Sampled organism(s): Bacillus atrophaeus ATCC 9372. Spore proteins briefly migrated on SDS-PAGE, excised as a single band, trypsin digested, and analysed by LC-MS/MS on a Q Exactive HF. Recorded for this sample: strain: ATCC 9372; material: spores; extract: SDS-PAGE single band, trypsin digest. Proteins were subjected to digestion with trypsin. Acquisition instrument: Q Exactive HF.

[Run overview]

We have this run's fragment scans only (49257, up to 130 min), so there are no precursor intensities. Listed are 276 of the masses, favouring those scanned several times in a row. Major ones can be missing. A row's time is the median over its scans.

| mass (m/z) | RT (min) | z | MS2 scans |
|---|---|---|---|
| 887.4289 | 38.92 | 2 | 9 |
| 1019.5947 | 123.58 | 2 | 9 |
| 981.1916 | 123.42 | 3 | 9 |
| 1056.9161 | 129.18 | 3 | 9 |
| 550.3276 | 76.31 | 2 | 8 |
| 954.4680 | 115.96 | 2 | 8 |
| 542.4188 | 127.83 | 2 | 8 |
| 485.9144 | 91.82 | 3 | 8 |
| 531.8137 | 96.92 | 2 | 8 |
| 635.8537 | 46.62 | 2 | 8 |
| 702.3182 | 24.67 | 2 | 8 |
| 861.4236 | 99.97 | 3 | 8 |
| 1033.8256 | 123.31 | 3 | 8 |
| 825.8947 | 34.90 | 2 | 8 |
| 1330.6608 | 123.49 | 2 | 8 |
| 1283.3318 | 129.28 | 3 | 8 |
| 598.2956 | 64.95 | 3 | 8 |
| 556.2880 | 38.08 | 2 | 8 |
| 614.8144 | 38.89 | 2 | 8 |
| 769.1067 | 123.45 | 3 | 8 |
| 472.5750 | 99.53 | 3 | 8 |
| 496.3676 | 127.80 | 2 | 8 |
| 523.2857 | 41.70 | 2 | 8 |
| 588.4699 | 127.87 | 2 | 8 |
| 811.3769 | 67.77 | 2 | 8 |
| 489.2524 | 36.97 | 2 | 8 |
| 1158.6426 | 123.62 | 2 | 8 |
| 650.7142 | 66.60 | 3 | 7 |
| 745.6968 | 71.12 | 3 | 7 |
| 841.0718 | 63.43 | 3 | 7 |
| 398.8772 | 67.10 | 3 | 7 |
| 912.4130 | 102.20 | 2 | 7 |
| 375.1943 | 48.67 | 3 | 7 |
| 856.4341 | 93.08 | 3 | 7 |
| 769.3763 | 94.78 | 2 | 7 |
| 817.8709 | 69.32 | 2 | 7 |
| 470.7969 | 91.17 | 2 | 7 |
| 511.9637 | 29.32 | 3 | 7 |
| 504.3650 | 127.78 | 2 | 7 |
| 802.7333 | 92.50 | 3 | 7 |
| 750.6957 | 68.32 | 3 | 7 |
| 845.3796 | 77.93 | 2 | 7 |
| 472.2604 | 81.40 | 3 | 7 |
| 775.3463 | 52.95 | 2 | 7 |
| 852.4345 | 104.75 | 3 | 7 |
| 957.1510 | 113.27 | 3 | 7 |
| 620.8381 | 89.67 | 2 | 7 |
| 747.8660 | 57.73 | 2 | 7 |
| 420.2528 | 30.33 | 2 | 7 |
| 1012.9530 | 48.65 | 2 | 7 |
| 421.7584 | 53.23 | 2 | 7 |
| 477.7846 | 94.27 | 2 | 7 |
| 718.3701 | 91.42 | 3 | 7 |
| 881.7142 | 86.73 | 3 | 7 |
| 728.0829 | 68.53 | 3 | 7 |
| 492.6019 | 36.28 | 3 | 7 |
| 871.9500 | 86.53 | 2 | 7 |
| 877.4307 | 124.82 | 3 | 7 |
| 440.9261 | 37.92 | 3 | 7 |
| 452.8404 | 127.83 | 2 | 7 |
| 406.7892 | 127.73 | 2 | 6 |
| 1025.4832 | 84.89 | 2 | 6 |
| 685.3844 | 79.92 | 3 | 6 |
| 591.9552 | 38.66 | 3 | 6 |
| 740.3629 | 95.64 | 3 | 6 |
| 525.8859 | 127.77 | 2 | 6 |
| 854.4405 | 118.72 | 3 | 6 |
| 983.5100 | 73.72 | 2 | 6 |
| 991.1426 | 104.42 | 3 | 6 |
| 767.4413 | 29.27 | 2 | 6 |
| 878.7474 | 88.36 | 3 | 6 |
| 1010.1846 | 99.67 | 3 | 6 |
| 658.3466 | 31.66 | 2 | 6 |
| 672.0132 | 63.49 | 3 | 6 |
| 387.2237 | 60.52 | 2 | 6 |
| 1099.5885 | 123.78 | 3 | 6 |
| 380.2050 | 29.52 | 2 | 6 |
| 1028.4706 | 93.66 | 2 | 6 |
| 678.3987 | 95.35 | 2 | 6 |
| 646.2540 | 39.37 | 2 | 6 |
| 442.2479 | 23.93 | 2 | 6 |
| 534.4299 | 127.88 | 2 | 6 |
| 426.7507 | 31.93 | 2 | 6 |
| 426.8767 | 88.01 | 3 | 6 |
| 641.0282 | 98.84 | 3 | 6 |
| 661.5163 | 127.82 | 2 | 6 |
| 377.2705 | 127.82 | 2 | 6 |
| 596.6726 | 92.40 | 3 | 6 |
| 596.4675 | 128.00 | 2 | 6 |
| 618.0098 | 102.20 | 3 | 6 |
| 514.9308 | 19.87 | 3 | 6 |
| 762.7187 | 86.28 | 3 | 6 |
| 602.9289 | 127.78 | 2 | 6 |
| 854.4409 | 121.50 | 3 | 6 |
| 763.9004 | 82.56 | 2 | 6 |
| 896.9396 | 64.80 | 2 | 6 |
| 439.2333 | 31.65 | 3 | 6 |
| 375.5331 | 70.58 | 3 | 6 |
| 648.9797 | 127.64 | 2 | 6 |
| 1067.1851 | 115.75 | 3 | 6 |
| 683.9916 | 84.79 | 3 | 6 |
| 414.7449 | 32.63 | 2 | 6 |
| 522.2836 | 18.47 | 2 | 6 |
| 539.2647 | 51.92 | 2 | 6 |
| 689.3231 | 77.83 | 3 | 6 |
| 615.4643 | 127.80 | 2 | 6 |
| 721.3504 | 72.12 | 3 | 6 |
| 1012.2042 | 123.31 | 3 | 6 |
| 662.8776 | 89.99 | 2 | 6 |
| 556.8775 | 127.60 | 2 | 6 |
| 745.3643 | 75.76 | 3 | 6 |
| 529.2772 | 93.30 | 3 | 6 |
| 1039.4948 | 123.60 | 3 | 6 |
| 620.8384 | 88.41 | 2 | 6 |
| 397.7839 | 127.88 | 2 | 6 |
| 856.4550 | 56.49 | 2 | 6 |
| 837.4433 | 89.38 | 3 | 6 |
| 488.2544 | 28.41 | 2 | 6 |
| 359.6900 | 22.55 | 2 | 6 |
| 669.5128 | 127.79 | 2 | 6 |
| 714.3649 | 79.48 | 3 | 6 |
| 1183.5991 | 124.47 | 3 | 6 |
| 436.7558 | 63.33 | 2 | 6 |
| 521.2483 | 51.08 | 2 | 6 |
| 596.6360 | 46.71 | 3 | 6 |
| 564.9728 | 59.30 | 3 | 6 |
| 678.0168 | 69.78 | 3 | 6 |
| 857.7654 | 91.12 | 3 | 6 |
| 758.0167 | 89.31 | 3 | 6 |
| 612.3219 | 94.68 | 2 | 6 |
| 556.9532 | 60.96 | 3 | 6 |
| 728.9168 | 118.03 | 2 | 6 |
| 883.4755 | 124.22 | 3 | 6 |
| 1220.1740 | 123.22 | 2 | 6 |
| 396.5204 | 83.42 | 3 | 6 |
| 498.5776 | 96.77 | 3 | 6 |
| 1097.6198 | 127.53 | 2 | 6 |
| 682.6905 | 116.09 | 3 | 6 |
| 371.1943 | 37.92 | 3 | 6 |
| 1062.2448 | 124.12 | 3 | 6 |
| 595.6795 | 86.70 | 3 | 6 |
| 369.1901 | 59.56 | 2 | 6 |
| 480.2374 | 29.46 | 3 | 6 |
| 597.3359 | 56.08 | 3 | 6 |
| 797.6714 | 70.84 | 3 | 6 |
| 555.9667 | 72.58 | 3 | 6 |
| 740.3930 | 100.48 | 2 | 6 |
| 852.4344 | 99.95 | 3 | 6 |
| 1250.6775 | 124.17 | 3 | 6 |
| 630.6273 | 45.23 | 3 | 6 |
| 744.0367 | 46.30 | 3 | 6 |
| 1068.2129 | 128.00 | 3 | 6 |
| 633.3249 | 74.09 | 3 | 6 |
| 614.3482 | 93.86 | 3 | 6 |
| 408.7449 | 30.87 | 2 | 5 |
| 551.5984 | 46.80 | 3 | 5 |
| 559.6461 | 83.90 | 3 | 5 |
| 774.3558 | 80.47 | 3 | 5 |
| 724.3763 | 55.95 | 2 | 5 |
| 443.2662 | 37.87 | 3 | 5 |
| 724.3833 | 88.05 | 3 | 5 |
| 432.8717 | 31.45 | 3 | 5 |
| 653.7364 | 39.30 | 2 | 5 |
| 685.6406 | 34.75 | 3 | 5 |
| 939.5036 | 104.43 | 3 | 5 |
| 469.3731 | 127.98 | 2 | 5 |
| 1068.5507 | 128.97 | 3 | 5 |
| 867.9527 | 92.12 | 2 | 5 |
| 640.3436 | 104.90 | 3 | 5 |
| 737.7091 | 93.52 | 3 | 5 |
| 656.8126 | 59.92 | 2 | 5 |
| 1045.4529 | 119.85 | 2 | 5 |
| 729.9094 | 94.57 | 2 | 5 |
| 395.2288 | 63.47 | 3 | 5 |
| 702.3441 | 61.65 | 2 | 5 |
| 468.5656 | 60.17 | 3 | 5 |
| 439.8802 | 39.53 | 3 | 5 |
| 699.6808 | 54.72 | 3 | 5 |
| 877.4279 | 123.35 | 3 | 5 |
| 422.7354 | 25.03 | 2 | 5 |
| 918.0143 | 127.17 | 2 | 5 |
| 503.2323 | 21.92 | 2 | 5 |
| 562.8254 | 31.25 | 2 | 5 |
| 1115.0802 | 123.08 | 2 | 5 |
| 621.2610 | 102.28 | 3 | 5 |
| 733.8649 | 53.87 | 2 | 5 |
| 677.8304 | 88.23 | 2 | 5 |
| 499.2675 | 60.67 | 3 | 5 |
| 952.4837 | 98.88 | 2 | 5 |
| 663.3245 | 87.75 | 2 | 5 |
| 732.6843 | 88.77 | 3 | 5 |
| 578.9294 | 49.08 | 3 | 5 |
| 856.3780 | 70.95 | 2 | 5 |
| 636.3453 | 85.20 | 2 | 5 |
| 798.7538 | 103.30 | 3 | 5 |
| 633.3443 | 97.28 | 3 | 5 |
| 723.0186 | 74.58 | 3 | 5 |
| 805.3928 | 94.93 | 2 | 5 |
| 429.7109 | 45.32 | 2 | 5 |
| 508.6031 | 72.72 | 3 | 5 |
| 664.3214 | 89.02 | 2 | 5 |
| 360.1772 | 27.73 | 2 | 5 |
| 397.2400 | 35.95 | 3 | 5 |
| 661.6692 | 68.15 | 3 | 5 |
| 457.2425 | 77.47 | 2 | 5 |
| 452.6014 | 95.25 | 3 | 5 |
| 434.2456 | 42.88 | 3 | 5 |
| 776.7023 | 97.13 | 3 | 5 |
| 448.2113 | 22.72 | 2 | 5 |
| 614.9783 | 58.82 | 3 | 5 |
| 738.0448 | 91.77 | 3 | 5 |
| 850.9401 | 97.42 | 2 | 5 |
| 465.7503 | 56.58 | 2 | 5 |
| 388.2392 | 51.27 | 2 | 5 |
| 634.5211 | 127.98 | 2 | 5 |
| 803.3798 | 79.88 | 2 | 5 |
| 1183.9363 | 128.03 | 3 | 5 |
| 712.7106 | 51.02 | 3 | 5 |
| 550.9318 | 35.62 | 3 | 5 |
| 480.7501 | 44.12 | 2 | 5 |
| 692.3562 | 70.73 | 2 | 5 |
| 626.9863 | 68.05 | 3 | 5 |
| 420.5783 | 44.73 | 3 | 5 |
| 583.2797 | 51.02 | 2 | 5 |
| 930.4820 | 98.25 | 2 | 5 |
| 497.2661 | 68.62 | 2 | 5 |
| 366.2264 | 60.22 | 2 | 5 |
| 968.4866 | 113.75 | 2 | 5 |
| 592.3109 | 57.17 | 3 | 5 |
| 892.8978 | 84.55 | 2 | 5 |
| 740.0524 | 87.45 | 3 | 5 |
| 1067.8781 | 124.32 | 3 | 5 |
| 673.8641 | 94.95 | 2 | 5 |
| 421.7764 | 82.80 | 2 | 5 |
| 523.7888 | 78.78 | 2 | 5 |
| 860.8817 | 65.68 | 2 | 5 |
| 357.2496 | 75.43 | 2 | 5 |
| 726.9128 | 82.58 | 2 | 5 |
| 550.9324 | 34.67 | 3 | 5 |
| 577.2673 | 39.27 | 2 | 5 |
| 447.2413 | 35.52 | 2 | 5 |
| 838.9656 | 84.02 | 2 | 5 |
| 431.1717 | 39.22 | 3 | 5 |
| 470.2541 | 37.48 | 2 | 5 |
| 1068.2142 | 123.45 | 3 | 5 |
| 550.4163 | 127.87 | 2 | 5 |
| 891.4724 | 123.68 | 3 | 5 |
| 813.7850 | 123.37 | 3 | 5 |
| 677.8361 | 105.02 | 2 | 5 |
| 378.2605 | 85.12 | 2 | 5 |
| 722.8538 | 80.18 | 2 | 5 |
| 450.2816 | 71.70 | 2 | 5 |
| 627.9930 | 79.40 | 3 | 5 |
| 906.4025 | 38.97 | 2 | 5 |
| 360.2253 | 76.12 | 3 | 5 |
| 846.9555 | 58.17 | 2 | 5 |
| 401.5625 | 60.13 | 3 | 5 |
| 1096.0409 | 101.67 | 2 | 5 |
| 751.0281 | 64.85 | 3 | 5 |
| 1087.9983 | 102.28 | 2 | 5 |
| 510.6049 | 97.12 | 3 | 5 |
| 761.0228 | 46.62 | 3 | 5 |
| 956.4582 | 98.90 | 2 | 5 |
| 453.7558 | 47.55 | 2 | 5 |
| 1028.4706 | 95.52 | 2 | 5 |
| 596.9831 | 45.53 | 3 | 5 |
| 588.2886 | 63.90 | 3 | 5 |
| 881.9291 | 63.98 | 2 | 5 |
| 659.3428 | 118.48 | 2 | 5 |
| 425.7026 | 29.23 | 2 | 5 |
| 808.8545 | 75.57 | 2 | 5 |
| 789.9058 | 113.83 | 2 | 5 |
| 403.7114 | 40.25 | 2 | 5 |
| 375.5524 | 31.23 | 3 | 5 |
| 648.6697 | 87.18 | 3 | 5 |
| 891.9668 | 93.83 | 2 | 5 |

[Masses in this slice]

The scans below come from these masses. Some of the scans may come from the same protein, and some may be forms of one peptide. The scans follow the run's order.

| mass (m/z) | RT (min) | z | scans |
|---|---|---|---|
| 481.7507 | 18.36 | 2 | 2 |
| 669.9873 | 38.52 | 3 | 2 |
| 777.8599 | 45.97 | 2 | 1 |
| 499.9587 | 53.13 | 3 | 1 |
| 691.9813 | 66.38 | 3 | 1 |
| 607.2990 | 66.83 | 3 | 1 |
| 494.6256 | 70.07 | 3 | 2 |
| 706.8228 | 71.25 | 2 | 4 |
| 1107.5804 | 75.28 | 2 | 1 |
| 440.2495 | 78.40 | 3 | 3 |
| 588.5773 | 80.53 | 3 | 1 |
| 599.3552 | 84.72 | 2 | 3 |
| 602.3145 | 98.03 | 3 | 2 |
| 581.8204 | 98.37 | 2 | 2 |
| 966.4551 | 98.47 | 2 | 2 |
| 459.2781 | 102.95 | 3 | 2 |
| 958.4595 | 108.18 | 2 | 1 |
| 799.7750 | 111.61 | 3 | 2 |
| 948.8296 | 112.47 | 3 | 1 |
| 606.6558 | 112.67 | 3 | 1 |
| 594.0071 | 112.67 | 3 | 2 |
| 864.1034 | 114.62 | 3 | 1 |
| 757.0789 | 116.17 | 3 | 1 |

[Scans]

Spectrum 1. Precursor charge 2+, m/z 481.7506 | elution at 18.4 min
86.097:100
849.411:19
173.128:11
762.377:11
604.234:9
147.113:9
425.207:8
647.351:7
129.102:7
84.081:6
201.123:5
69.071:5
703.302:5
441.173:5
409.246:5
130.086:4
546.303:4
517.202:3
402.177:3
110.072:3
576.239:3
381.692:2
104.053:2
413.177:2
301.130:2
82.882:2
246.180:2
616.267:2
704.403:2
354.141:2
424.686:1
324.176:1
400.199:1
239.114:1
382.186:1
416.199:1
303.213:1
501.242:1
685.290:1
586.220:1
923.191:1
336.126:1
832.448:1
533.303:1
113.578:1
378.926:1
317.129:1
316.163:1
Best hit: ISDTHYVK
Assignment confidence: 0.99
Protein: Oligopeptide ABC transporter ATP-binding protein (BATR1942_03365, A0ABM5LUV5)
Matched peaks:
84.081 → imm K-NH3
86.097 → imm L/I
110.072 → imm H
129.102 → y1-H2O
130.086 → y1-NH3
147.113 → y1
173.128 → a2
201.123 → b2
239.114 → internal TH
246.180 → y2
301.130 → internal HY
324.176 → y5++
354.141 → internal DTH
381.692 → y6++
400.199 → internal HYV
402.177 → internal THY
409.246 → y3
416.199 → y7-H2O++
425.207 → y7++
441.173 → internal SDTH
501.242 → internal THYV
517.202 → internal DTHY
546.303 → y4
647.351 → y5
762.377 → y6
849.411 → y7

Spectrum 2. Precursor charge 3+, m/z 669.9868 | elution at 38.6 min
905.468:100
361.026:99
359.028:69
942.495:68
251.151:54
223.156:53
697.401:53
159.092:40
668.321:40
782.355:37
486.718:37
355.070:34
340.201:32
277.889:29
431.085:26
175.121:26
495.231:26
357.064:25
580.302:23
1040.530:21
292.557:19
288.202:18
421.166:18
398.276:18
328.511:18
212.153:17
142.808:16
Best hit: HLGC[Carbamidomethyl]TVNWNNDPKNPNK
Assignment confidence: 0.90
Protein: Menaquinol:cytochrome c oxidoreductase (Iron-sulfur subunit) (BATR1942_09150, A0ABM5LY30)
Matched peaks:
159.092 → imm W
223.156 → a2
251.151 → b2
340.201 → y3-H2O
668.321 → b6
697.401 → y6

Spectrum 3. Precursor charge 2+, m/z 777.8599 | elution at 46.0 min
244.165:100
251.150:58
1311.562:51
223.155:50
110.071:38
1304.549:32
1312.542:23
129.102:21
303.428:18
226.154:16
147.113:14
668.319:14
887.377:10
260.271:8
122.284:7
Against scan 2, this peptide measures about 453.23 Da lighter. Shared peaks include scan 2's b2 and b6. Shifted by that mass: that scan's y6 to 244.165 (y2 here).
Best hit: HLGC[Carbamidomethyl]TVNWNNDPK
Assignment confidence: 0.90
Protein: Menaquinol:cytochrome c oxidoreductase (Iron-sulfur subunit) (BATR1942_09150, A0ABM5LY30)
Matched peaks:
110.071 → imm H
129.102 → y1-H2O
147.113 → y1
223.155 → a2
226.154 → y2-H2O
244.165 → y2
251.150 → b2
668.319 → b6
1304.549 → y11
1311.562 → b11

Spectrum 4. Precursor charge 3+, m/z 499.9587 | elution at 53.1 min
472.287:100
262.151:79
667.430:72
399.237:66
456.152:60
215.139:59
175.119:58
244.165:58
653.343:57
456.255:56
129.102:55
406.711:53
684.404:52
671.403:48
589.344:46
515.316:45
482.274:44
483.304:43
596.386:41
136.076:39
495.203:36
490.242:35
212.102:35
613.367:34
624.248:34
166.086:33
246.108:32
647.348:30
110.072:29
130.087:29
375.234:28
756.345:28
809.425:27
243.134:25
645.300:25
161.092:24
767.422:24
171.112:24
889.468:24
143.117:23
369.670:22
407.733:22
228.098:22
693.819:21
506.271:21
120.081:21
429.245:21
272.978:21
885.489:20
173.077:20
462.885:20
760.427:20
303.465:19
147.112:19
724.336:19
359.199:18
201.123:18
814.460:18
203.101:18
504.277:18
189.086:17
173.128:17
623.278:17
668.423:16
Best hit: QRVVIAM[Oxidation]ALAANPK
Assignment confidence: 0.99
Protein: Oligopeptide ABC transporter ATP-binding protein (BATR1942_03365, A0ABM5LUV5)
Matched peaks:
129.102 → y1-H2O
130.087 → y1-NH3
147.112 → y1
244.165 → y2
407.733 → b7++
429.245 → y4
483.304 → b4
596.386 → b5
613.367 → y6
667.430 → b6
684.404 → y7
814.460 → b7
885.489 → b8

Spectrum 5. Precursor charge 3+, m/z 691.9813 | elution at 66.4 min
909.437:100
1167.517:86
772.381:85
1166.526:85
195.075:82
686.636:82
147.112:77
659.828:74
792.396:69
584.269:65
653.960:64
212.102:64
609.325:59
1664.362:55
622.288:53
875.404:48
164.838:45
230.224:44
Best hit: NPNKFFC[Carbamidomethyl]PC[Carbamidomethyl]HYGLYEK
Assignment confidence: 0.90
Protein: Menaquinol:cytochrome c oxidoreductase (Iron-sulfur subunit) (BATR1942_09150, A0ABM5LY30)
Matched peaks:
147.112 → y1
195.075 → b2-NH3
212.102 → b2
609.325 → y5
653.960 → y15+++
772.381 → y6
909.437 → y7
1166.526 → y9

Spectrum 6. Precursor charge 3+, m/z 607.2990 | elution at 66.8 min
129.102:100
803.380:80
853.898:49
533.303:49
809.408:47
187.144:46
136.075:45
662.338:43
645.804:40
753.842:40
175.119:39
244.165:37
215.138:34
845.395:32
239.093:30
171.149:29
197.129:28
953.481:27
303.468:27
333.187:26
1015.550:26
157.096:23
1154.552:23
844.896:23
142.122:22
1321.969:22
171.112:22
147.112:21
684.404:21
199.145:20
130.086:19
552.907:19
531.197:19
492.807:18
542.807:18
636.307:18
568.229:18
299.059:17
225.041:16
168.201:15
Best hit: ITVTDHDQTFESIGTR
Assignment confidence: 0.99
Protein: 5-deoxy-glucuronate isomerase (iolB, A0ABN3ZF86)
Matched peaks:
171.112 → internal IG
175.119 → y1
187.144 → a2
197.129 → b2-H2O
215.138 → b2
333.187 → y3
533.303 → y5
645.804 → y11++
662.338 → y6
753.842 → y13++
803.380 → y14++
809.408 → y7
844.896 → y15-H2O++
845.395 → y15-NH3++
853.898 → y15++

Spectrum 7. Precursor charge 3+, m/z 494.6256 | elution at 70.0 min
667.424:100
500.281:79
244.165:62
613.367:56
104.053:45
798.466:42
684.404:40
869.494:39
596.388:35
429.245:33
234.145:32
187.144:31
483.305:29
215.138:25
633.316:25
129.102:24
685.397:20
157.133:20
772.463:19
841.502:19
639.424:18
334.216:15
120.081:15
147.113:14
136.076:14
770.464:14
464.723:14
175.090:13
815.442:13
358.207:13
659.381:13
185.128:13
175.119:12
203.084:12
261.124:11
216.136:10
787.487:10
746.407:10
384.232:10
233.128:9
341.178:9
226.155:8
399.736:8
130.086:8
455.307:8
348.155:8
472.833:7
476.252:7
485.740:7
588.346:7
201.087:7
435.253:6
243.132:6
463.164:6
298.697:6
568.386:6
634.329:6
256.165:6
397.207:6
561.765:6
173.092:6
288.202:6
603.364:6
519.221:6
Relative to scan 4, this peptide measures about 16.00 Da lighter. The peaks in common include that scan's b4, b5, b6, y1, y2, y4, y6 and y7. Moved by the same mass, divided by the ion's charge: scan 4's b7 to 798.466, b7++ to 399.736, b8 to 869.494.
Best hit: QRVVIAMALAANPK
Assignment confidence: 0.99
Protein: Oligopeptide ABC transporter ATP-binding protein (BATR1942_03365, A0ABM5LUV5)
Matched peaks:
104.053 → imm M
129.102 → y1-H2O
130.086 → y1-NH3
147.113 → y1
157.133 → internal IA-CO
175.090 → internal AM-CO
185.128 → internal IA
203.084 → internal AM
226.155 → y2-H2O
244.165 → y2
256.165 → internal ALA
298.697 → b5++
334.216 → b6++
341.178 → y3-NH3
358.207 → y3
384.232 → b3
399.736 → b7++
429.245 → y4
435.253 → b8++
455.307 → a4
483.305 → b4
500.281 → y5
596.388 → b5
613.367 → y6
639.424 → a6
659.381 → b13-H2O++
667.424 → b6
684.404 → y7
770.464 → a7
798.466 → b7
815.442 → y8
841.502 → a8
869.494 → b8

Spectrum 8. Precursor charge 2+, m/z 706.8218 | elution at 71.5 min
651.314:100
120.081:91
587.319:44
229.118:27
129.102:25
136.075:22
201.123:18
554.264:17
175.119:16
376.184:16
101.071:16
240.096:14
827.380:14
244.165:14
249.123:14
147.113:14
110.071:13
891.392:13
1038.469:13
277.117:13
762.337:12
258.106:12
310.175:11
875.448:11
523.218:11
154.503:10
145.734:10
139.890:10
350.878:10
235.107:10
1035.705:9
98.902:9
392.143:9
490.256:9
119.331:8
Best hit: IDFEQEPPM[Oxidation]YK
Assignment confidence: 0.99
Protein: Oligopeptide ABC transporter ATP-binding protein (BATR1942_03365, A0ABM5LUV5)
Matched peaks:
101.071 → imm Q
120.081 → imm F
129.102 → y1-H2O
136.075 → imm Y
147.113 → y1
201.123 → a2
229.118 → b2
240.096 → internal EQ-H2O
249.123 → internal FE-CO
258.106 → internal EQ
277.117 → internal FE
310.175 → y2
376.184 → b3
392.143 → internal DFE
554.264 → y4
587.319 → y5-CH4SO
651.314 → y5
762.337 → b6
891.392 → y7-NH3

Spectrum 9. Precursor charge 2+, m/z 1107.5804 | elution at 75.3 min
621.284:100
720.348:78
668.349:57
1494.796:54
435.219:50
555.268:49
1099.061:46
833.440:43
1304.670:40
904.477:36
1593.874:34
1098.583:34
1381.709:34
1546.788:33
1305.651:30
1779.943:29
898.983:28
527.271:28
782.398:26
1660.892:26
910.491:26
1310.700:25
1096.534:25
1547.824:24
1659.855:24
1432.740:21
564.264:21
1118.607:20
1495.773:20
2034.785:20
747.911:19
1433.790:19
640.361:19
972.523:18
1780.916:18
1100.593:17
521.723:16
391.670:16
Best hit: GVNFHLNKGETLAIVGESGSGK
Assignment confidence: 0.99
Protein: Oligopeptide ABC transporter ATP-binding protein (BATR1942_03365, A0ABM5LUV5)
Matched peaks:
435.219 → y5
527.271 → a5
555.268 → b5
564.264 → y6
621.284 → y7
640.361 → a6
668.349 → b6
720.348 → y8
747.911 → b14++
782.398 → b7
833.440 → y9
898.983 → y18++
904.477 → y10
910.491 → b8
972.523 → y19++
1096.534 → b10
1098.583 → prec-H2O++
1099.061 → prec-NH3++
1100.593 → y12-H2O
1118.607 → y12
1304.670 → y14
1310.700 → b12
1381.709 → b13
1432.740 → y15
1494.796 → b14
1546.788 → y16
1593.874 → b15
1779.943 → b17

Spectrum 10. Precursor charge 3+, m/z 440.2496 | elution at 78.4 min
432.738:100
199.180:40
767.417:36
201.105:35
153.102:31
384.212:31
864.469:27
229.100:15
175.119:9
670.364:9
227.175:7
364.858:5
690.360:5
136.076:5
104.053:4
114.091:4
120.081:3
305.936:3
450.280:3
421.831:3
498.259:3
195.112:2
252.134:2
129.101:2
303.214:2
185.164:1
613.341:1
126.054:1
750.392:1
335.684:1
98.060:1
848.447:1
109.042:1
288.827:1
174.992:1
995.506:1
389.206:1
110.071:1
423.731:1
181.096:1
Best hit: LIPMPPGYFKR
Assignment confidence: 0.99
Protein: Oligopeptide ABC transporter ATP-binding protein (BATR1942_03365, A0ABM5LUV5)
Matched peaks:
104.053 → imm M
120.081 → imm F
136.076 → imm Y
175.119 → y1
195.112 → internal PP
199.180 → a2
201.105 → internal PM-CO
227.175 → b2
229.100 → internal PM
252.134 → internal PPG
303.214 → y2
335.684 → y5++
364.858 → y9+++
384.212 → y6++
432.738 → y7++
450.280 → y3
498.259 → y8++
613.341 → y4
670.364 → y5
690.360 → internal PPGYFK
750.392 → y6-NH3
767.417 → y6
864.469 → y7
995.506 → y8

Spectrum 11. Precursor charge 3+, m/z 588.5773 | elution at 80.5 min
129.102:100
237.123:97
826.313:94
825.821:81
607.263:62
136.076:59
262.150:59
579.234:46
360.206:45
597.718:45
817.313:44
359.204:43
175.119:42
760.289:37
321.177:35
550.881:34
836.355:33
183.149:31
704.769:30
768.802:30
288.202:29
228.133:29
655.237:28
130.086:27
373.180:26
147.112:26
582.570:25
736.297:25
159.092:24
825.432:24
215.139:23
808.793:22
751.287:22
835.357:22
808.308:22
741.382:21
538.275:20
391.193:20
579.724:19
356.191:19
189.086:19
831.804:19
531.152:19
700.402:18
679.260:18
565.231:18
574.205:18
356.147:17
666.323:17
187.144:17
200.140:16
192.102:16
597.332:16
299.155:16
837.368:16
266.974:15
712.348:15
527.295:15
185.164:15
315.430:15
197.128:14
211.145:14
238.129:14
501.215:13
Best hit: INQVDAWYESEESR and a calcium ion in place of two protons (+37.947 Da), position not fixed by the fragments
Assignment confidence: 0.90
Protein: Menaquinol:cytochrome c oxidoreductase (Iron-sulfur subunit) (BATR1942_09150, A0ABM5LY30)
Matched peaks:
136.076 → imm Y
159.092 → imm W
175.119 → y1
200.140 → a2
228.133 → b2
262.150 → y2
356.191 → b3
373.180 → y3-H2O
391.193 → y3
550.881 → y13+++
582.570 → prec-H2O+++
607.263 → y5
655.237 → y10++
679.260 → b6
704.769 → y11++
736.297 → y6
760.289 → y12-NH3++
768.802 → y12++
817.313 → y13-NH3++
825.821 → y13++

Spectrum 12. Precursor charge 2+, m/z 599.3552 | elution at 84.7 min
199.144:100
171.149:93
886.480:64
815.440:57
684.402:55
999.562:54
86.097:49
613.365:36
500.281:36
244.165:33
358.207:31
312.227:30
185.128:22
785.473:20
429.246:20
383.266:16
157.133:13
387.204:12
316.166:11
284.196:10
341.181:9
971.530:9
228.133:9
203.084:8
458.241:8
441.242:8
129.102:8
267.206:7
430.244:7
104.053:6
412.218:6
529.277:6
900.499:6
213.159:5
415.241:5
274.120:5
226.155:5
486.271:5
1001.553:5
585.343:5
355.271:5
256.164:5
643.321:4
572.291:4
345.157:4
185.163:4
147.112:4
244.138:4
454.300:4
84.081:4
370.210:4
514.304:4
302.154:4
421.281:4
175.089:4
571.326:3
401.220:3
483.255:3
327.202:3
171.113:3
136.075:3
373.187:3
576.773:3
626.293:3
Against scan 7, this peptide measures about 284.16 Da lighter. Shared peaks include that scan's y1, y2, y3, y4, y5, y6, y7 and y8. Shifted by that mass: that scan's b4 to 199.144 (b2 here), b5 to 312.227 (b3 here), b6 to 383.266 (b4 here), b7 to 514.304 (b5 here), b8 to 585.343 (b6 here).
Best hit: VVIAMALAANPK
Assignment confidence: 0.99
Protein: Oligopeptide ABC transporter ATP-binding protein (BATR1942_03365, A0ABM5LUV5)
Matched peaks:
84.081 → imm K-NH3
86.097 → imm L/I
104.053 → imm M
129.102 → y1-H2O
147.112 → y1
157.133 → internal IA-CO
171.149 → a2
175.089 → internal AM-CO
185.128 → internal IA
185.163 → internal VI-CO
199.144 → b2
203.084 → internal AM
213.159 → internal VI
226.155 → y2-H2O
244.165 → y2
256.164 → internal ALA
274.120 → internal AMA
284.196 → internal VIA
312.227 → b3
316.166 → internal IAM
327.202 → internal ALAA
341.181 → y3-NH3
355.271 → a4
358.207 → y3
370.210 → internal LAAN
383.266 → b4
387.204 → internal IAMA
412.218 → y4-NH3
429.246 → y4
483.255 → y5-NH3
500.281 → y5
514.304 → b5
585.343 → b6
613.365 → y6
684.402 → y7
815.440 → y8
886.480 → y9
999.562 → y10

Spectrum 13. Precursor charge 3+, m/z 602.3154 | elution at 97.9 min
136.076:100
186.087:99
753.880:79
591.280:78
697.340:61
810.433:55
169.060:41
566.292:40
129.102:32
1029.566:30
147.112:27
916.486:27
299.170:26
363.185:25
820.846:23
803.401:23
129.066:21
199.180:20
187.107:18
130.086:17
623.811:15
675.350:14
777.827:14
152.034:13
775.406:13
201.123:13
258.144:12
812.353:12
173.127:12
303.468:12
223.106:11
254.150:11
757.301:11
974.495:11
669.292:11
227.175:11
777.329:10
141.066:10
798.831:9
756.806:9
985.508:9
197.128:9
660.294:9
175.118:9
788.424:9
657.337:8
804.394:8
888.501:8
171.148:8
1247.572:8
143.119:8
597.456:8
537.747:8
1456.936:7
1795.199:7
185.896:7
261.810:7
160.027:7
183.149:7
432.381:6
Best hit: GQILFDGRDLVPMSEK
Assignment confidence: 0.99
Protein: Oligopeptide ABC transporter ATP-binding protein (BATR1942_03365, A0ABM5LUV5)
Matched peaks:
129.102 → y1-H2O
130.086 → y1-NH3
147.112 → y1
169.060 → b2-NH3
186.087 → b2
197.128 → internal VP
199.180 → internal IL-CO
227.175 → internal IL
258.144 → y2-H2O
299.170 → b3
363.185 → y3
566.292 → y10++
591.280 → y5
623.811 → y11++
697.340 → y12++
753.880 → y13++
810.433 → y14++

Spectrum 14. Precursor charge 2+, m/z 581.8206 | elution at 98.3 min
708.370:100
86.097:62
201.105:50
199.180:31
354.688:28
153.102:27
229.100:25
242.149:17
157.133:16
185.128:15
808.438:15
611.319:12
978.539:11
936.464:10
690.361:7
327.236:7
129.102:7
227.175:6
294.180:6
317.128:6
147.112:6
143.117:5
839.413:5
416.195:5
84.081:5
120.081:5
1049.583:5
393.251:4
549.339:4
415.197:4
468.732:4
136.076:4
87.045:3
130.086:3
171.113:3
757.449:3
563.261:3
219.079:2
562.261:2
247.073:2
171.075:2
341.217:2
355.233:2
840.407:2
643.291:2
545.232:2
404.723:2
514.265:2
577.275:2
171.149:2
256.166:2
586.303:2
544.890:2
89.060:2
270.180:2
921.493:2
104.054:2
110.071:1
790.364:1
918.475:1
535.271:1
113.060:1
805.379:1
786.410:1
Compared with scan 10, this peptide measures about 156.10 Da lighter. Shared peaks include that scan's b2. Shifted by that mass: that scan's y2 to 147.112 (y1 here), y3 to 294.180 (y2 here), y5 to 514.265 (y4 here), y6 to 611.319 (y5 here), y7 to 708.370 (y6 here).
Best hit: LIPMPPGYFK
Assignment confidence: 0.99
Protein: Oligopeptide ABC transporter ATP-binding protein (BATR1942_03365, A0ABM5LUV5)
Matched peaks:
84.081 → imm K-NH3
86.097 → imm L/I
104.054 → imm M
120.081 → imm F
129.102 → y1-H2O
130.086 → y1-NH3
136.076 → imm Y
147.112 → y1
199.180 → a2
201.105 → internal PM-CO
227.175 → b2
229.100 → internal PM
294.180 → y2
354.688 → y6++
415.197 → internal PPGY
468.732 → y8++
514.265 → y4
562.261 → internal PPGYF
611.319 → y5
643.291 → internal PMPPGY
708.370 → y6
839.413 → y7
936.464 → y8

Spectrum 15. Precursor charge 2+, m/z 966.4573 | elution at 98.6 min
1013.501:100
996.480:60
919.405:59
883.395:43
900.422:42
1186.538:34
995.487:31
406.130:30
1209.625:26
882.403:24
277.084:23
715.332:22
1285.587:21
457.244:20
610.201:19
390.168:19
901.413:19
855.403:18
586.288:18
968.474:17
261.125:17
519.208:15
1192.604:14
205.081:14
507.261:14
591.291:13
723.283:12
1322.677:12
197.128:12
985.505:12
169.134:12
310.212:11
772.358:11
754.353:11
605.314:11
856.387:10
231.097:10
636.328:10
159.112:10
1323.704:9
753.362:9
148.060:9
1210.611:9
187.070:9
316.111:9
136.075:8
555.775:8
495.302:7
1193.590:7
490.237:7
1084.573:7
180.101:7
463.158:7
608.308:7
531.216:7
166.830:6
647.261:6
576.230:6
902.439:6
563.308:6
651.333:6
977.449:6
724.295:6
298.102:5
Best hit: QLQHTYEIPVLM[Oxidation]EEGE
Assignment confidence: 0.99
Protein: Oligopeptide ABC transporter ATP-binding protein (BATR1942_03365, A0ABM5LUV5)
Matched peaks:
136.075 → imm Y
148.060 → y1
169.134 → internal PV-CO
187.070 → y2-H2O
197.128 → internal PV
205.081 → y2
261.125 → internal LM[Oxidation]
277.084 → internal M[Oxidation]E
310.212 → internal IPV
316.111 → y3-H2O
390.168 → internal LM[Oxidation]E
406.130 → internal M[Oxidation]EE
457.244 → internal PVLM[Oxidation]
490.237 → b4-NH3
507.261 → b4
519.208 → internal LM[Oxidation]EE
531.216 → internal HTYE
555.775 → b9++
586.288 → internal PVLM[Oxidation]E
591.291 → b5-NH3
605.314 → b10++
608.308 → b5
610.201 → y5
715.332 → internal PVLM[Oxidation]EE
723.283 → y6
753.362 → b6-H2O
754.353 → b6-NH3
855.403 → b14-H2O++
882.403 → b7-H2O
883.395 → b7-NH3
900.422 → b7
919.405 → y8
985.505 → a8
995.487 → b8-H2O
996.480 → b8-NH3
1013.501 → b8
1192.604 → b10-NH3
1209.625 → b10

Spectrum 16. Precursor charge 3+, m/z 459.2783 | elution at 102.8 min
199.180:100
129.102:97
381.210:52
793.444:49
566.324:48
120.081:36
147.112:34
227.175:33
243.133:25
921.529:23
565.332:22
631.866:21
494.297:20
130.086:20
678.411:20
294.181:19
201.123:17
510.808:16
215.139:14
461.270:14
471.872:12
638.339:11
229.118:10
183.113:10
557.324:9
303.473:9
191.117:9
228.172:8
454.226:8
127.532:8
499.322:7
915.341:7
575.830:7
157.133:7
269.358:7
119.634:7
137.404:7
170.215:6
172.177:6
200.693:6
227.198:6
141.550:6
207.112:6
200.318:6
Best hit: LLEVKDLAISFK
Assignment confidence: 0.99
Protein: Oligopeptide ABC transporter ATP-binding protein (BATR1942_03365, A0ABM5LUV5)
Matched peaks:
120.081 → imm F
129.102 → y1-H2O
130.086 → y1-NH3
147.112 → y1
183.113 → internal IS-H2O
199.180 → a2
201.123 → internal IS
215.139 → internal LE-CO
227.175 → b2
229.118 → internal EV
243.133 → internal LE
294.181 → y2
381.210 → y3
461.270 → y8++
494.297 → y4
510.808 → y9++
565.332 → y5
566.324 → y10-H2O++
631.866 → y11++
678.411 → y6
793.444 → y7
921.529 → y8

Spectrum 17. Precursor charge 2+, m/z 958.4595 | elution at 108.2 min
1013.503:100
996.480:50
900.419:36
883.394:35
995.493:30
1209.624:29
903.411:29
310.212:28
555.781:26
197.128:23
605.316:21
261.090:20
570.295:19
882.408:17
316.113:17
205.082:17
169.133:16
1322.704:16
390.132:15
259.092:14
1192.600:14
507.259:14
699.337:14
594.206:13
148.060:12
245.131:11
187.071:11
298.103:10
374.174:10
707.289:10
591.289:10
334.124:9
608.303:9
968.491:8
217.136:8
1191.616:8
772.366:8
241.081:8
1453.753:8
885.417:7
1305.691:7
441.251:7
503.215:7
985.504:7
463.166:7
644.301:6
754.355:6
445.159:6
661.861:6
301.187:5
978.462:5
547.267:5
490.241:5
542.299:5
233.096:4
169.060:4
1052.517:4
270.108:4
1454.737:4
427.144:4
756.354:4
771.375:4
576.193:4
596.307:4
Compared with scan 15, this peptide measures about 16.00 Da lighter. Recurring here: that scan's b7, b8, b9++, b10, b10++, y1 and y2. Shifted by that mass: scan 15's y5 to 594.206, y6 to 707.289, y8 to 903.411.
Best hit: QLQHTYEIPVLMEEGE
Assignment confidence: 0.99
Protein: Oligopeptide ABC transporter ATP-binding protein (BATR1942_03365, A0ABM5LUV5)
Matched peaks:
148.060 → y1
169.133 → internal PV-CO
187.071 → y2-H2O
197.128 → internal PV
205.082 → y2
217.136 → internal LM-CO
233.096 → internal ME-CO
241.081 → internal EE-H2O
245.131 → internal LM
259.092 → internal EE
261.090 → internal ME
310.212 → internal IPV
316.113 → y3-H2O
334.124 → y3
374.174 → internal LME
390.132 → internal MEE
441.251 → internal PVLM
445.159 → y4-H2O
463.166 → y4
490.241 → b4-NH3
503.215 → internal LMEE
547.267 → b9-NH3++
555.781 → b9++
570.295 → internal PVLME
576.193 → y5-H2O
591.289 → b5-NH3
594.206 → y5
596.307 → b10-H2O++
605.316 → b10++
661.861 → b11++
699.337 → internal PVLMEE
707.289 → y6
754.355 → b6-NH3
771.375 → b6
882.408 → b7-H2O
883.394 → b7-NH3
900.419 → b7
903.411 → y8
985.504 → a8
995.493 → b8-H2O
996.480 → b8-NH3
1013.503 → b8
1191.616 → b10-H2O
1192.600 → b10-NH3
1209.624 → b10
1305.691 → b11-NH3
1322.704 → b11
1453.753 → b12

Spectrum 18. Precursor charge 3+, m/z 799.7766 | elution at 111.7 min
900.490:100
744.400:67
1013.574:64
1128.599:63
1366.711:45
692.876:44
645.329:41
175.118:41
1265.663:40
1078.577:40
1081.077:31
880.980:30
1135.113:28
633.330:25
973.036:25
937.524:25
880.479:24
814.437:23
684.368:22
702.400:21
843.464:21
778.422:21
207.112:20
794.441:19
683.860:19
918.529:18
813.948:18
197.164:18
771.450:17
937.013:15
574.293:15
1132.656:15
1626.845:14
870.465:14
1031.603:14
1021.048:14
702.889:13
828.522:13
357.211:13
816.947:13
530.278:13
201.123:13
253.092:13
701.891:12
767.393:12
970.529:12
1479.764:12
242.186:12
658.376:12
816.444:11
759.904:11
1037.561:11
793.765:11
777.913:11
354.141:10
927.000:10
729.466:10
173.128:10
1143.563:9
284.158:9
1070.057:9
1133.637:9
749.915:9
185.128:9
Best hit: KIDTSIIFITHDLGVVANVADR
Assignment confidence: 0.99
Protein: Oligopeptide ABC transporter ATP-binding protein (BATR1942_03365, A0ABM5LUV5)
Matched peaks:
173.128 → internal SI-CO
175.118 → y1
201.123 → internal SI
242.186 → b2
253.092 → internal HD
354.141 → internal THD
357.211 → b3
574.293 → y5
633.330 → y12++
645.329 → y6
658.376 → b6
683.860 → y13++
684.368 → b12-NH3++
692.876 → b12++
744.400 → y7
771.450 → b7
793.765 → prec-H2O+++
843.464 → y8
870.465 → y16++
900.490 → y9
918.529 → b8
927.000 → y17++
970.529 → y18++
1013.574 → y10
1021.048 → y19++
1031.603 → b9
1070.057 → y20-NH3++
1078.577 → y20++
1128.599 → y11
1132.656 → b10
1135.113 → y21++
1265.663 → y12
1366.711 → y13
1479.764 → y14
1626.845 → y15

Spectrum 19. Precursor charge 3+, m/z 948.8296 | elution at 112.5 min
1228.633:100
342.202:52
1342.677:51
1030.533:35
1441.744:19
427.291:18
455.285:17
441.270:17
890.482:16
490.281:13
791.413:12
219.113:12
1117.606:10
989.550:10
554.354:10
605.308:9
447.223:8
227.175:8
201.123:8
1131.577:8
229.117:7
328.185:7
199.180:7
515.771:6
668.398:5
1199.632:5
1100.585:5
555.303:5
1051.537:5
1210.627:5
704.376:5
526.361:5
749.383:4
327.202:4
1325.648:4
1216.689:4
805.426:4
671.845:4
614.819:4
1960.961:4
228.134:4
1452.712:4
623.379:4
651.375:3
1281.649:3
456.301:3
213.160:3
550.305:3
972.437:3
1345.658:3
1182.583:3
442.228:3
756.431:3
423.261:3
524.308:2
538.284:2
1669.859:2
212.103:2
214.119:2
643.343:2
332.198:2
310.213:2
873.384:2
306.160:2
Best hit: FALDPVLKPTGDQDMVQVVSVDELTK
Assignment confidence: 0.99
Protein: Menaquinol:cytochrome c oxidoreductase (Iron-sulfur subunit) (BATR1942_09150, A0ABM5LY30)
Matched peaks:
219.113 → b2
310.213 → internal PVL
327.202 → internal KPT
332.198 → b3
447.223 → b4
490.281 → y4
550.305 → y10-H2O++
605.308 → y5
643.343 → b6
704.376 → y6
749.383 → b14++
756.431 → b7
791.413 → y7
890.482 → y8
989.550 → y9
1100.585 → y10-NH3
1117.606 → y10
1199.632 → y22++
1216.689 → y11
1960.961 → y18

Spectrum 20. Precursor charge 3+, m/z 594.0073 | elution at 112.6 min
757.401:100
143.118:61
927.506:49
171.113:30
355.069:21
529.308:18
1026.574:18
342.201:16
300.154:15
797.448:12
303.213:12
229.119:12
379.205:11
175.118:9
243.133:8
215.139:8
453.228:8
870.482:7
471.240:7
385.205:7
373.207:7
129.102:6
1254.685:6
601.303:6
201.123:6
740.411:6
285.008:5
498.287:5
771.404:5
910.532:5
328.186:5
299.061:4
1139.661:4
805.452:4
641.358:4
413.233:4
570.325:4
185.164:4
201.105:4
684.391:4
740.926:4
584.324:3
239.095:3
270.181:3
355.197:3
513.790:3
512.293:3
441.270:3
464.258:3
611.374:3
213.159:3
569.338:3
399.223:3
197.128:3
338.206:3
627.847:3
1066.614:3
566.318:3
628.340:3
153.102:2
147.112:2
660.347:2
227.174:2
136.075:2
Best hit: AVELLDLVGIPMPEKR
Assignment confidence: 0.99
Protein: Oligopeptide ABC transporter ATP-binding protein (BATR1942_03365, A0ABM5LUV5)
Matched peaks:
143.118 → a2
153.102 → b2-H2O
171.113 → b2
175.118 → y1
185.164 → internal LV-CO
201.123 → internal VE-CO
213.159 → internal LV
215.139 → internal EL-CO
227.174 → internal LL
229.119 → internal VE
243.133 → internal EL
270.181 → internal LVG
300.154 → b3
303.213 → y2
328.186 → internal DLV
342.201 → internal VEL
355.197 → internal PEK
379.205 → y6++
385.205 → internal DLVG
413.233 → b4
441.270 → internal LDLV
464.258 → y8++
471.240 → internal ELLD
513.790 → y9++
529.308 → y4
570.325 → y15+++
627.847 → y11++
660.347 → y5
684.391 → y12++
740.926 → y13++
757.401 → y6
805.452 → y14++
870.482 → y7
910.532 → b9
927.506 → y8
1026.574 → y9
1139.661 → y10
1254.685 → y11

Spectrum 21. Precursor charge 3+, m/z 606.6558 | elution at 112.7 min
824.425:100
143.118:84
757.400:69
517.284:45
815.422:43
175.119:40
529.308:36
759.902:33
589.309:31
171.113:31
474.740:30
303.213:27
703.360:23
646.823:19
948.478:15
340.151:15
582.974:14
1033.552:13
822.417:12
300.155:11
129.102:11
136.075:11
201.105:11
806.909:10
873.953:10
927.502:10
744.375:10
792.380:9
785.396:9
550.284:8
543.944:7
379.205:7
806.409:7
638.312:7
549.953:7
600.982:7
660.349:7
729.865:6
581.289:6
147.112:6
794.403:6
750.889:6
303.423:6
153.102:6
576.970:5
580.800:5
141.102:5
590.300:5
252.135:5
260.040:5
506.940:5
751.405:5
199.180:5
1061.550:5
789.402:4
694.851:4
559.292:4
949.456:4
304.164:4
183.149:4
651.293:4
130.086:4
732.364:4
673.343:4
Against scan 20, this peptide measures about 37.95 Da heavier. Shared peaks include scan 20's b3, y1, y2, y4, y5, y6, y6++ and y8. Moved by the same mass, divided by the ion's charge: that scan's b9 to 948.478, y11++ to 646.823, y12++ to 703.360, y13++ to 759.902, y14++ to 824.425.
Best hit: AVELLDLVGIPMPEKR + a calcium ion in place of two protons (+37.947 Da) (site open)
Assignment confidence: 0.90
Protein: Oligopeptide ABC transporter ATP-binding protein (BATR1942_03365, A0ABM5LUV5)
Matched peaks:
143.118 → a2
153.102 → b2-H2O
171.113 → b2
175.119 → y1
300.155 → b3
303.213 → y2
379.205 → y6++
506.940 → y13+++
529.308 → y4
549.953 → y14+++
550.284 → y14+++ M+1
582.974 → y15+++
600.982 → prec-NH3+++
638.312 → y11-NH3++
646.823 → y11++
660.349 → y5
694.851 → y12-NH3++
703.360 → y12++
757.400 → y6
759.902 → y13++
792.380 → b7
815.422 → y14-H2O++
822.417 → b15++
824.425 → y14++
873.953 → y15++
927.502 → y8
948.478 → b9
1033.552 → a10
1061.550 → b10

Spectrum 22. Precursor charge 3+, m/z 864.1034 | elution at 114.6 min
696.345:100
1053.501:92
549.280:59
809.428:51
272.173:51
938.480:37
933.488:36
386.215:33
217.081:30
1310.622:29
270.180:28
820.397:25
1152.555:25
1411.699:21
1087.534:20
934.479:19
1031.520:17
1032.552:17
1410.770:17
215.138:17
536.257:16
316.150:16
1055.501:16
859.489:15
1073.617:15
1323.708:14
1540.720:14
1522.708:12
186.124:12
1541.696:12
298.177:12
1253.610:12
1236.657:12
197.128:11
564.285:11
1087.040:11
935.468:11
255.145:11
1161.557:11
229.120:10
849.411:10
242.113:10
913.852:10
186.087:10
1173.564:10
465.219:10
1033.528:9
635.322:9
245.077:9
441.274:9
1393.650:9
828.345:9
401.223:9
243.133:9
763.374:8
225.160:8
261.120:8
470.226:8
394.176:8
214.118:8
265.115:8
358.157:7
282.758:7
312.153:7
Best hit: VAVM[Oxidation]YAGQIVETGTVDEIFYNPR picked at isotope +2
Assignment confidence: 0.85
Protein: Oligopeptide ABC transporter ATP-binding protein (BATR1942_03365, A0ABM5LUV5)
Matched peaks:
186.087 → internal GQ
215.138 → internal EI-CO
217.081 → internal DE-CO
229.120 → internal VE
243.133 → internal EI
245.077 → internal DE
255.145 → y2-NH3
270.180 → b3
272.173 → y2
316.150 → internal TVD
386.215 → y3
549.280 → y4
696.345 → y5
809.428 → y6
820.397 → y14++
938.480 → y7
1031.520 → b10-NH3
1053.501 → y8
1152.555 → y9
1253.610 → y10
1310.622 → y11
1393.650 → y12-H2O
1411.699 → y12
1522.708 → y13-H2O
1540.720 → y13

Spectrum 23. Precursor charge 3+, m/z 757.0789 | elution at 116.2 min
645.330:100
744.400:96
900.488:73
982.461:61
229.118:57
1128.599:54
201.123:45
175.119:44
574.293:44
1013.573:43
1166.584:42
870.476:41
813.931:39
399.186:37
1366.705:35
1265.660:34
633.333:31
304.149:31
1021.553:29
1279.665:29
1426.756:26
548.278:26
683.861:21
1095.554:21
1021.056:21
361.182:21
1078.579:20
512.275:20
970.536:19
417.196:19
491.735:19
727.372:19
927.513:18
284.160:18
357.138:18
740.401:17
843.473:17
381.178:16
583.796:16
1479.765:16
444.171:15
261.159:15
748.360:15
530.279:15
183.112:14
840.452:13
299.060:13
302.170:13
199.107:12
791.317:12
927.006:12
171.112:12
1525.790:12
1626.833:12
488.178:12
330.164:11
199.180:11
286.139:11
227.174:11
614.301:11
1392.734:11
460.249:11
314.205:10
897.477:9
Compared with scan 18, the neutral mass is about 128.09 Da lighter. Shared peaks include that scan's y12++, y13, y13++, y16++, y17++, y18++, y19++ and y20++. Moved by the same mass: scan 18's b3 to 229.118 (b2 here), b6 to 530.279 (b5 here).
Best hit: IDTSIIFITHDLGVVANVADR
Assignment confidence: 0.99
Protein: Oligopeptide ABC transporter ATP-binding protein (BATR1942_03365, A0ABM5LUV5)
Matched peaks:
171.112 → internal LG
175.119 → y1
199.180 → internal II-CO
201.123 → a2
227.174 → internal II
229.118 → b2
261.159 → internal IF
286.139 → internal DLG
302.170 → a3
314.205 → internal SII
330.164 → b3
361.182 → y3
399.186 → b4-H2O
417.196 → b4
460.249 → y4
512.275 → b5-H2O
530.279 → b5
574.293 → y5
633.333 → y12++
645.330 → y6
683.861 → y13++
727.372 → y7-NH3
740.401 → y14++
744.400 → y7
813.931 → y15++
843.473 → y8
870.476 → y16++
900.488 → y9
927.006 → y17++
927.513 → y17++ M+1
970.536 → y18++
1013.573 → y10
1021.056 → y19++
1021.553 → y19++ M+1
1078.579 → y20++
1128.599 → y11
1265.660 → y12
1366.705 → y13
1426.756 → b13

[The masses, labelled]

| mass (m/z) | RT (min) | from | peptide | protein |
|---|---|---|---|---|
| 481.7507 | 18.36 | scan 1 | ISDTHYVK | Oligopeptide ABC transporter ATP-binding protein (A0ABM5LUV5) |
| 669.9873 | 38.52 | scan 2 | HLGC[Carbamidomethyl]TVNWNNDPKNPNK | Menaquinol:cytochrome c oxidoreductase (Iron-sulfur subunit) (A0ABM5LY30) |
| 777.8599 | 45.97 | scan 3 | HLGC[Carbamidomethyl]TVNWNNDPK | Menaquinol:cytochrome c oxidoreductase (Iron-sulfur subunit) (A0ABM5LY30) |
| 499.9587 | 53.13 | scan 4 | QRVVIAM[Oxidation]ALAANPK | Oligopeptide ABC transporter ATP-binding protein (A0ABM5LUV5) |
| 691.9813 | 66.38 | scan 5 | NPNKFFC[Carbamidomethyl]PC[Carbamidomethyl]HYGLYEK | Menaquinol:cytochrome c oxidoreductase (Iron-sulfur subunit) (A0ABM5LY30) |
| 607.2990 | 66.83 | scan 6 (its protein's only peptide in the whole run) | ITVTDHDQTFESIGTR | iolB (rests on one peptide) |
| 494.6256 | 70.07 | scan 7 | QRVVIAMALAANPK | Oligopeptide ABC transporter ATP-binding protein (A0ABM5LUV5) |
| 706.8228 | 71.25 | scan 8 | IDFEQEPPM[Oxidation]YK | Oligopeptide ABC transporter ATP-binding protein (A0ABM5LUV5) |
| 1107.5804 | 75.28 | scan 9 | GVNFHLNKGETLAIVGESGSGK | Oligopeptide ABC transporter ATP-binding protein (A0ABM5LUV5) |
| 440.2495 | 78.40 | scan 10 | LIPMPPGYFKR | Oligopeptide ABC transporter ATP-binding protein (A0ABM5LUV5) |
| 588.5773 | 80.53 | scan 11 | INQVDAWYESEESR and a calcium ion in place of two protons (+37.947 Da), position not fixed by the fragments | Menaquinol:cytochrome c oxidoreductase (Iron-sulfur subunit) (A0ABM5LY30) |
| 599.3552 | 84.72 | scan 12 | VVIAMALAANPK | Oligopeptide ABC transporter ATP-binding protein (A0ABM5LUV5) |
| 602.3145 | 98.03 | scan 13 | GQILFDGRDLVPMSEK | Oligopeptide ABC transporter ATP-binding protein (A0ABM5LUV5) |
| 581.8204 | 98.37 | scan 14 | LIPMPPGYFK | Oligopeptide ABC transporter ATP-binding protein (A0ABM5LUV5) |
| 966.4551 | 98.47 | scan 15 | QLQHTYEIPVLM[Oxidation]EEGE | Oligopeptide ABC transporter ATP-binding protein (A0ABM5LUV5) |
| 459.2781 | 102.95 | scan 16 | LLEVKDLAISFK | Oligopeptide ABC transporter ATP-binding protein (A0ABM5LUV5) |
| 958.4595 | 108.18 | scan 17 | QLQHTYEIPVLMEEGE | Oligopeptide ABC transporter ATP-binding protein (A0ABM5LUV5) |
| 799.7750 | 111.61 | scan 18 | KIDTSIIFITHDLGVVANVADR | Oligopeptide ABC transporter ATP-binding protein (A0ABM5LUV5) |
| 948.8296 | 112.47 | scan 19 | FALDPVLKPTGDQDMVQVVSVDELTK | Menaquinol:cytochrome c oxidoreductase (Iron-sulfur subunit) (A0ABM5LY30) |
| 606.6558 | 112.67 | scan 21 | AVELLDLVGIPMPEKR, carrying a calcium ion in place of two protons (+37.947 Da) at an undetermined site | Oligopeptide ABC transporter ATP-binding protein (A0ABM5LUV5) |
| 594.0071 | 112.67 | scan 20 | AVELLDLVGIPMPEKR | Oligopeptide ABC transporter ATP-binding protein (A0ABM5LUV5) |
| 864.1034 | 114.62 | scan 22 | VAVM[Oxidation]YAGQIVETGTVDEIFYNPR picked at isotope +2 | Oligopeptide ABC transporter ATP-binding protein (A0ABM5LUV5) |
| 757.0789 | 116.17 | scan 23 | IDTSIIFITHDLGVVANVADR | Oligopeptide ABC transporter ATP-binding protein (A0ABM5LUV5) |

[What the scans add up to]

- Scans 1, 4, 7, 8, 9, 10, 12, 13, 14, 15, 16, 17, 18, 20, 21, 22 and 23: 14 peptides of Oligopeptide ABC transporter ATP-binding protein (BATR1942_03365, A0ABM5LUV5). These scans cover residues 4-15, 26-47, 57-83, 133-148, 162-175, 204-248, 299-317 and 340-355 of its 355 residues.
- Scans 2, 3, 5, 11 and 19: 5 peptides of Menaquinol:cytochrome c oxidoreductase (Iron-sulfur subunit) (BATR1942_09150, A0ABM5LY30). These scans cover residues 35-60, 69-82 and 102-130 of its 167 residues.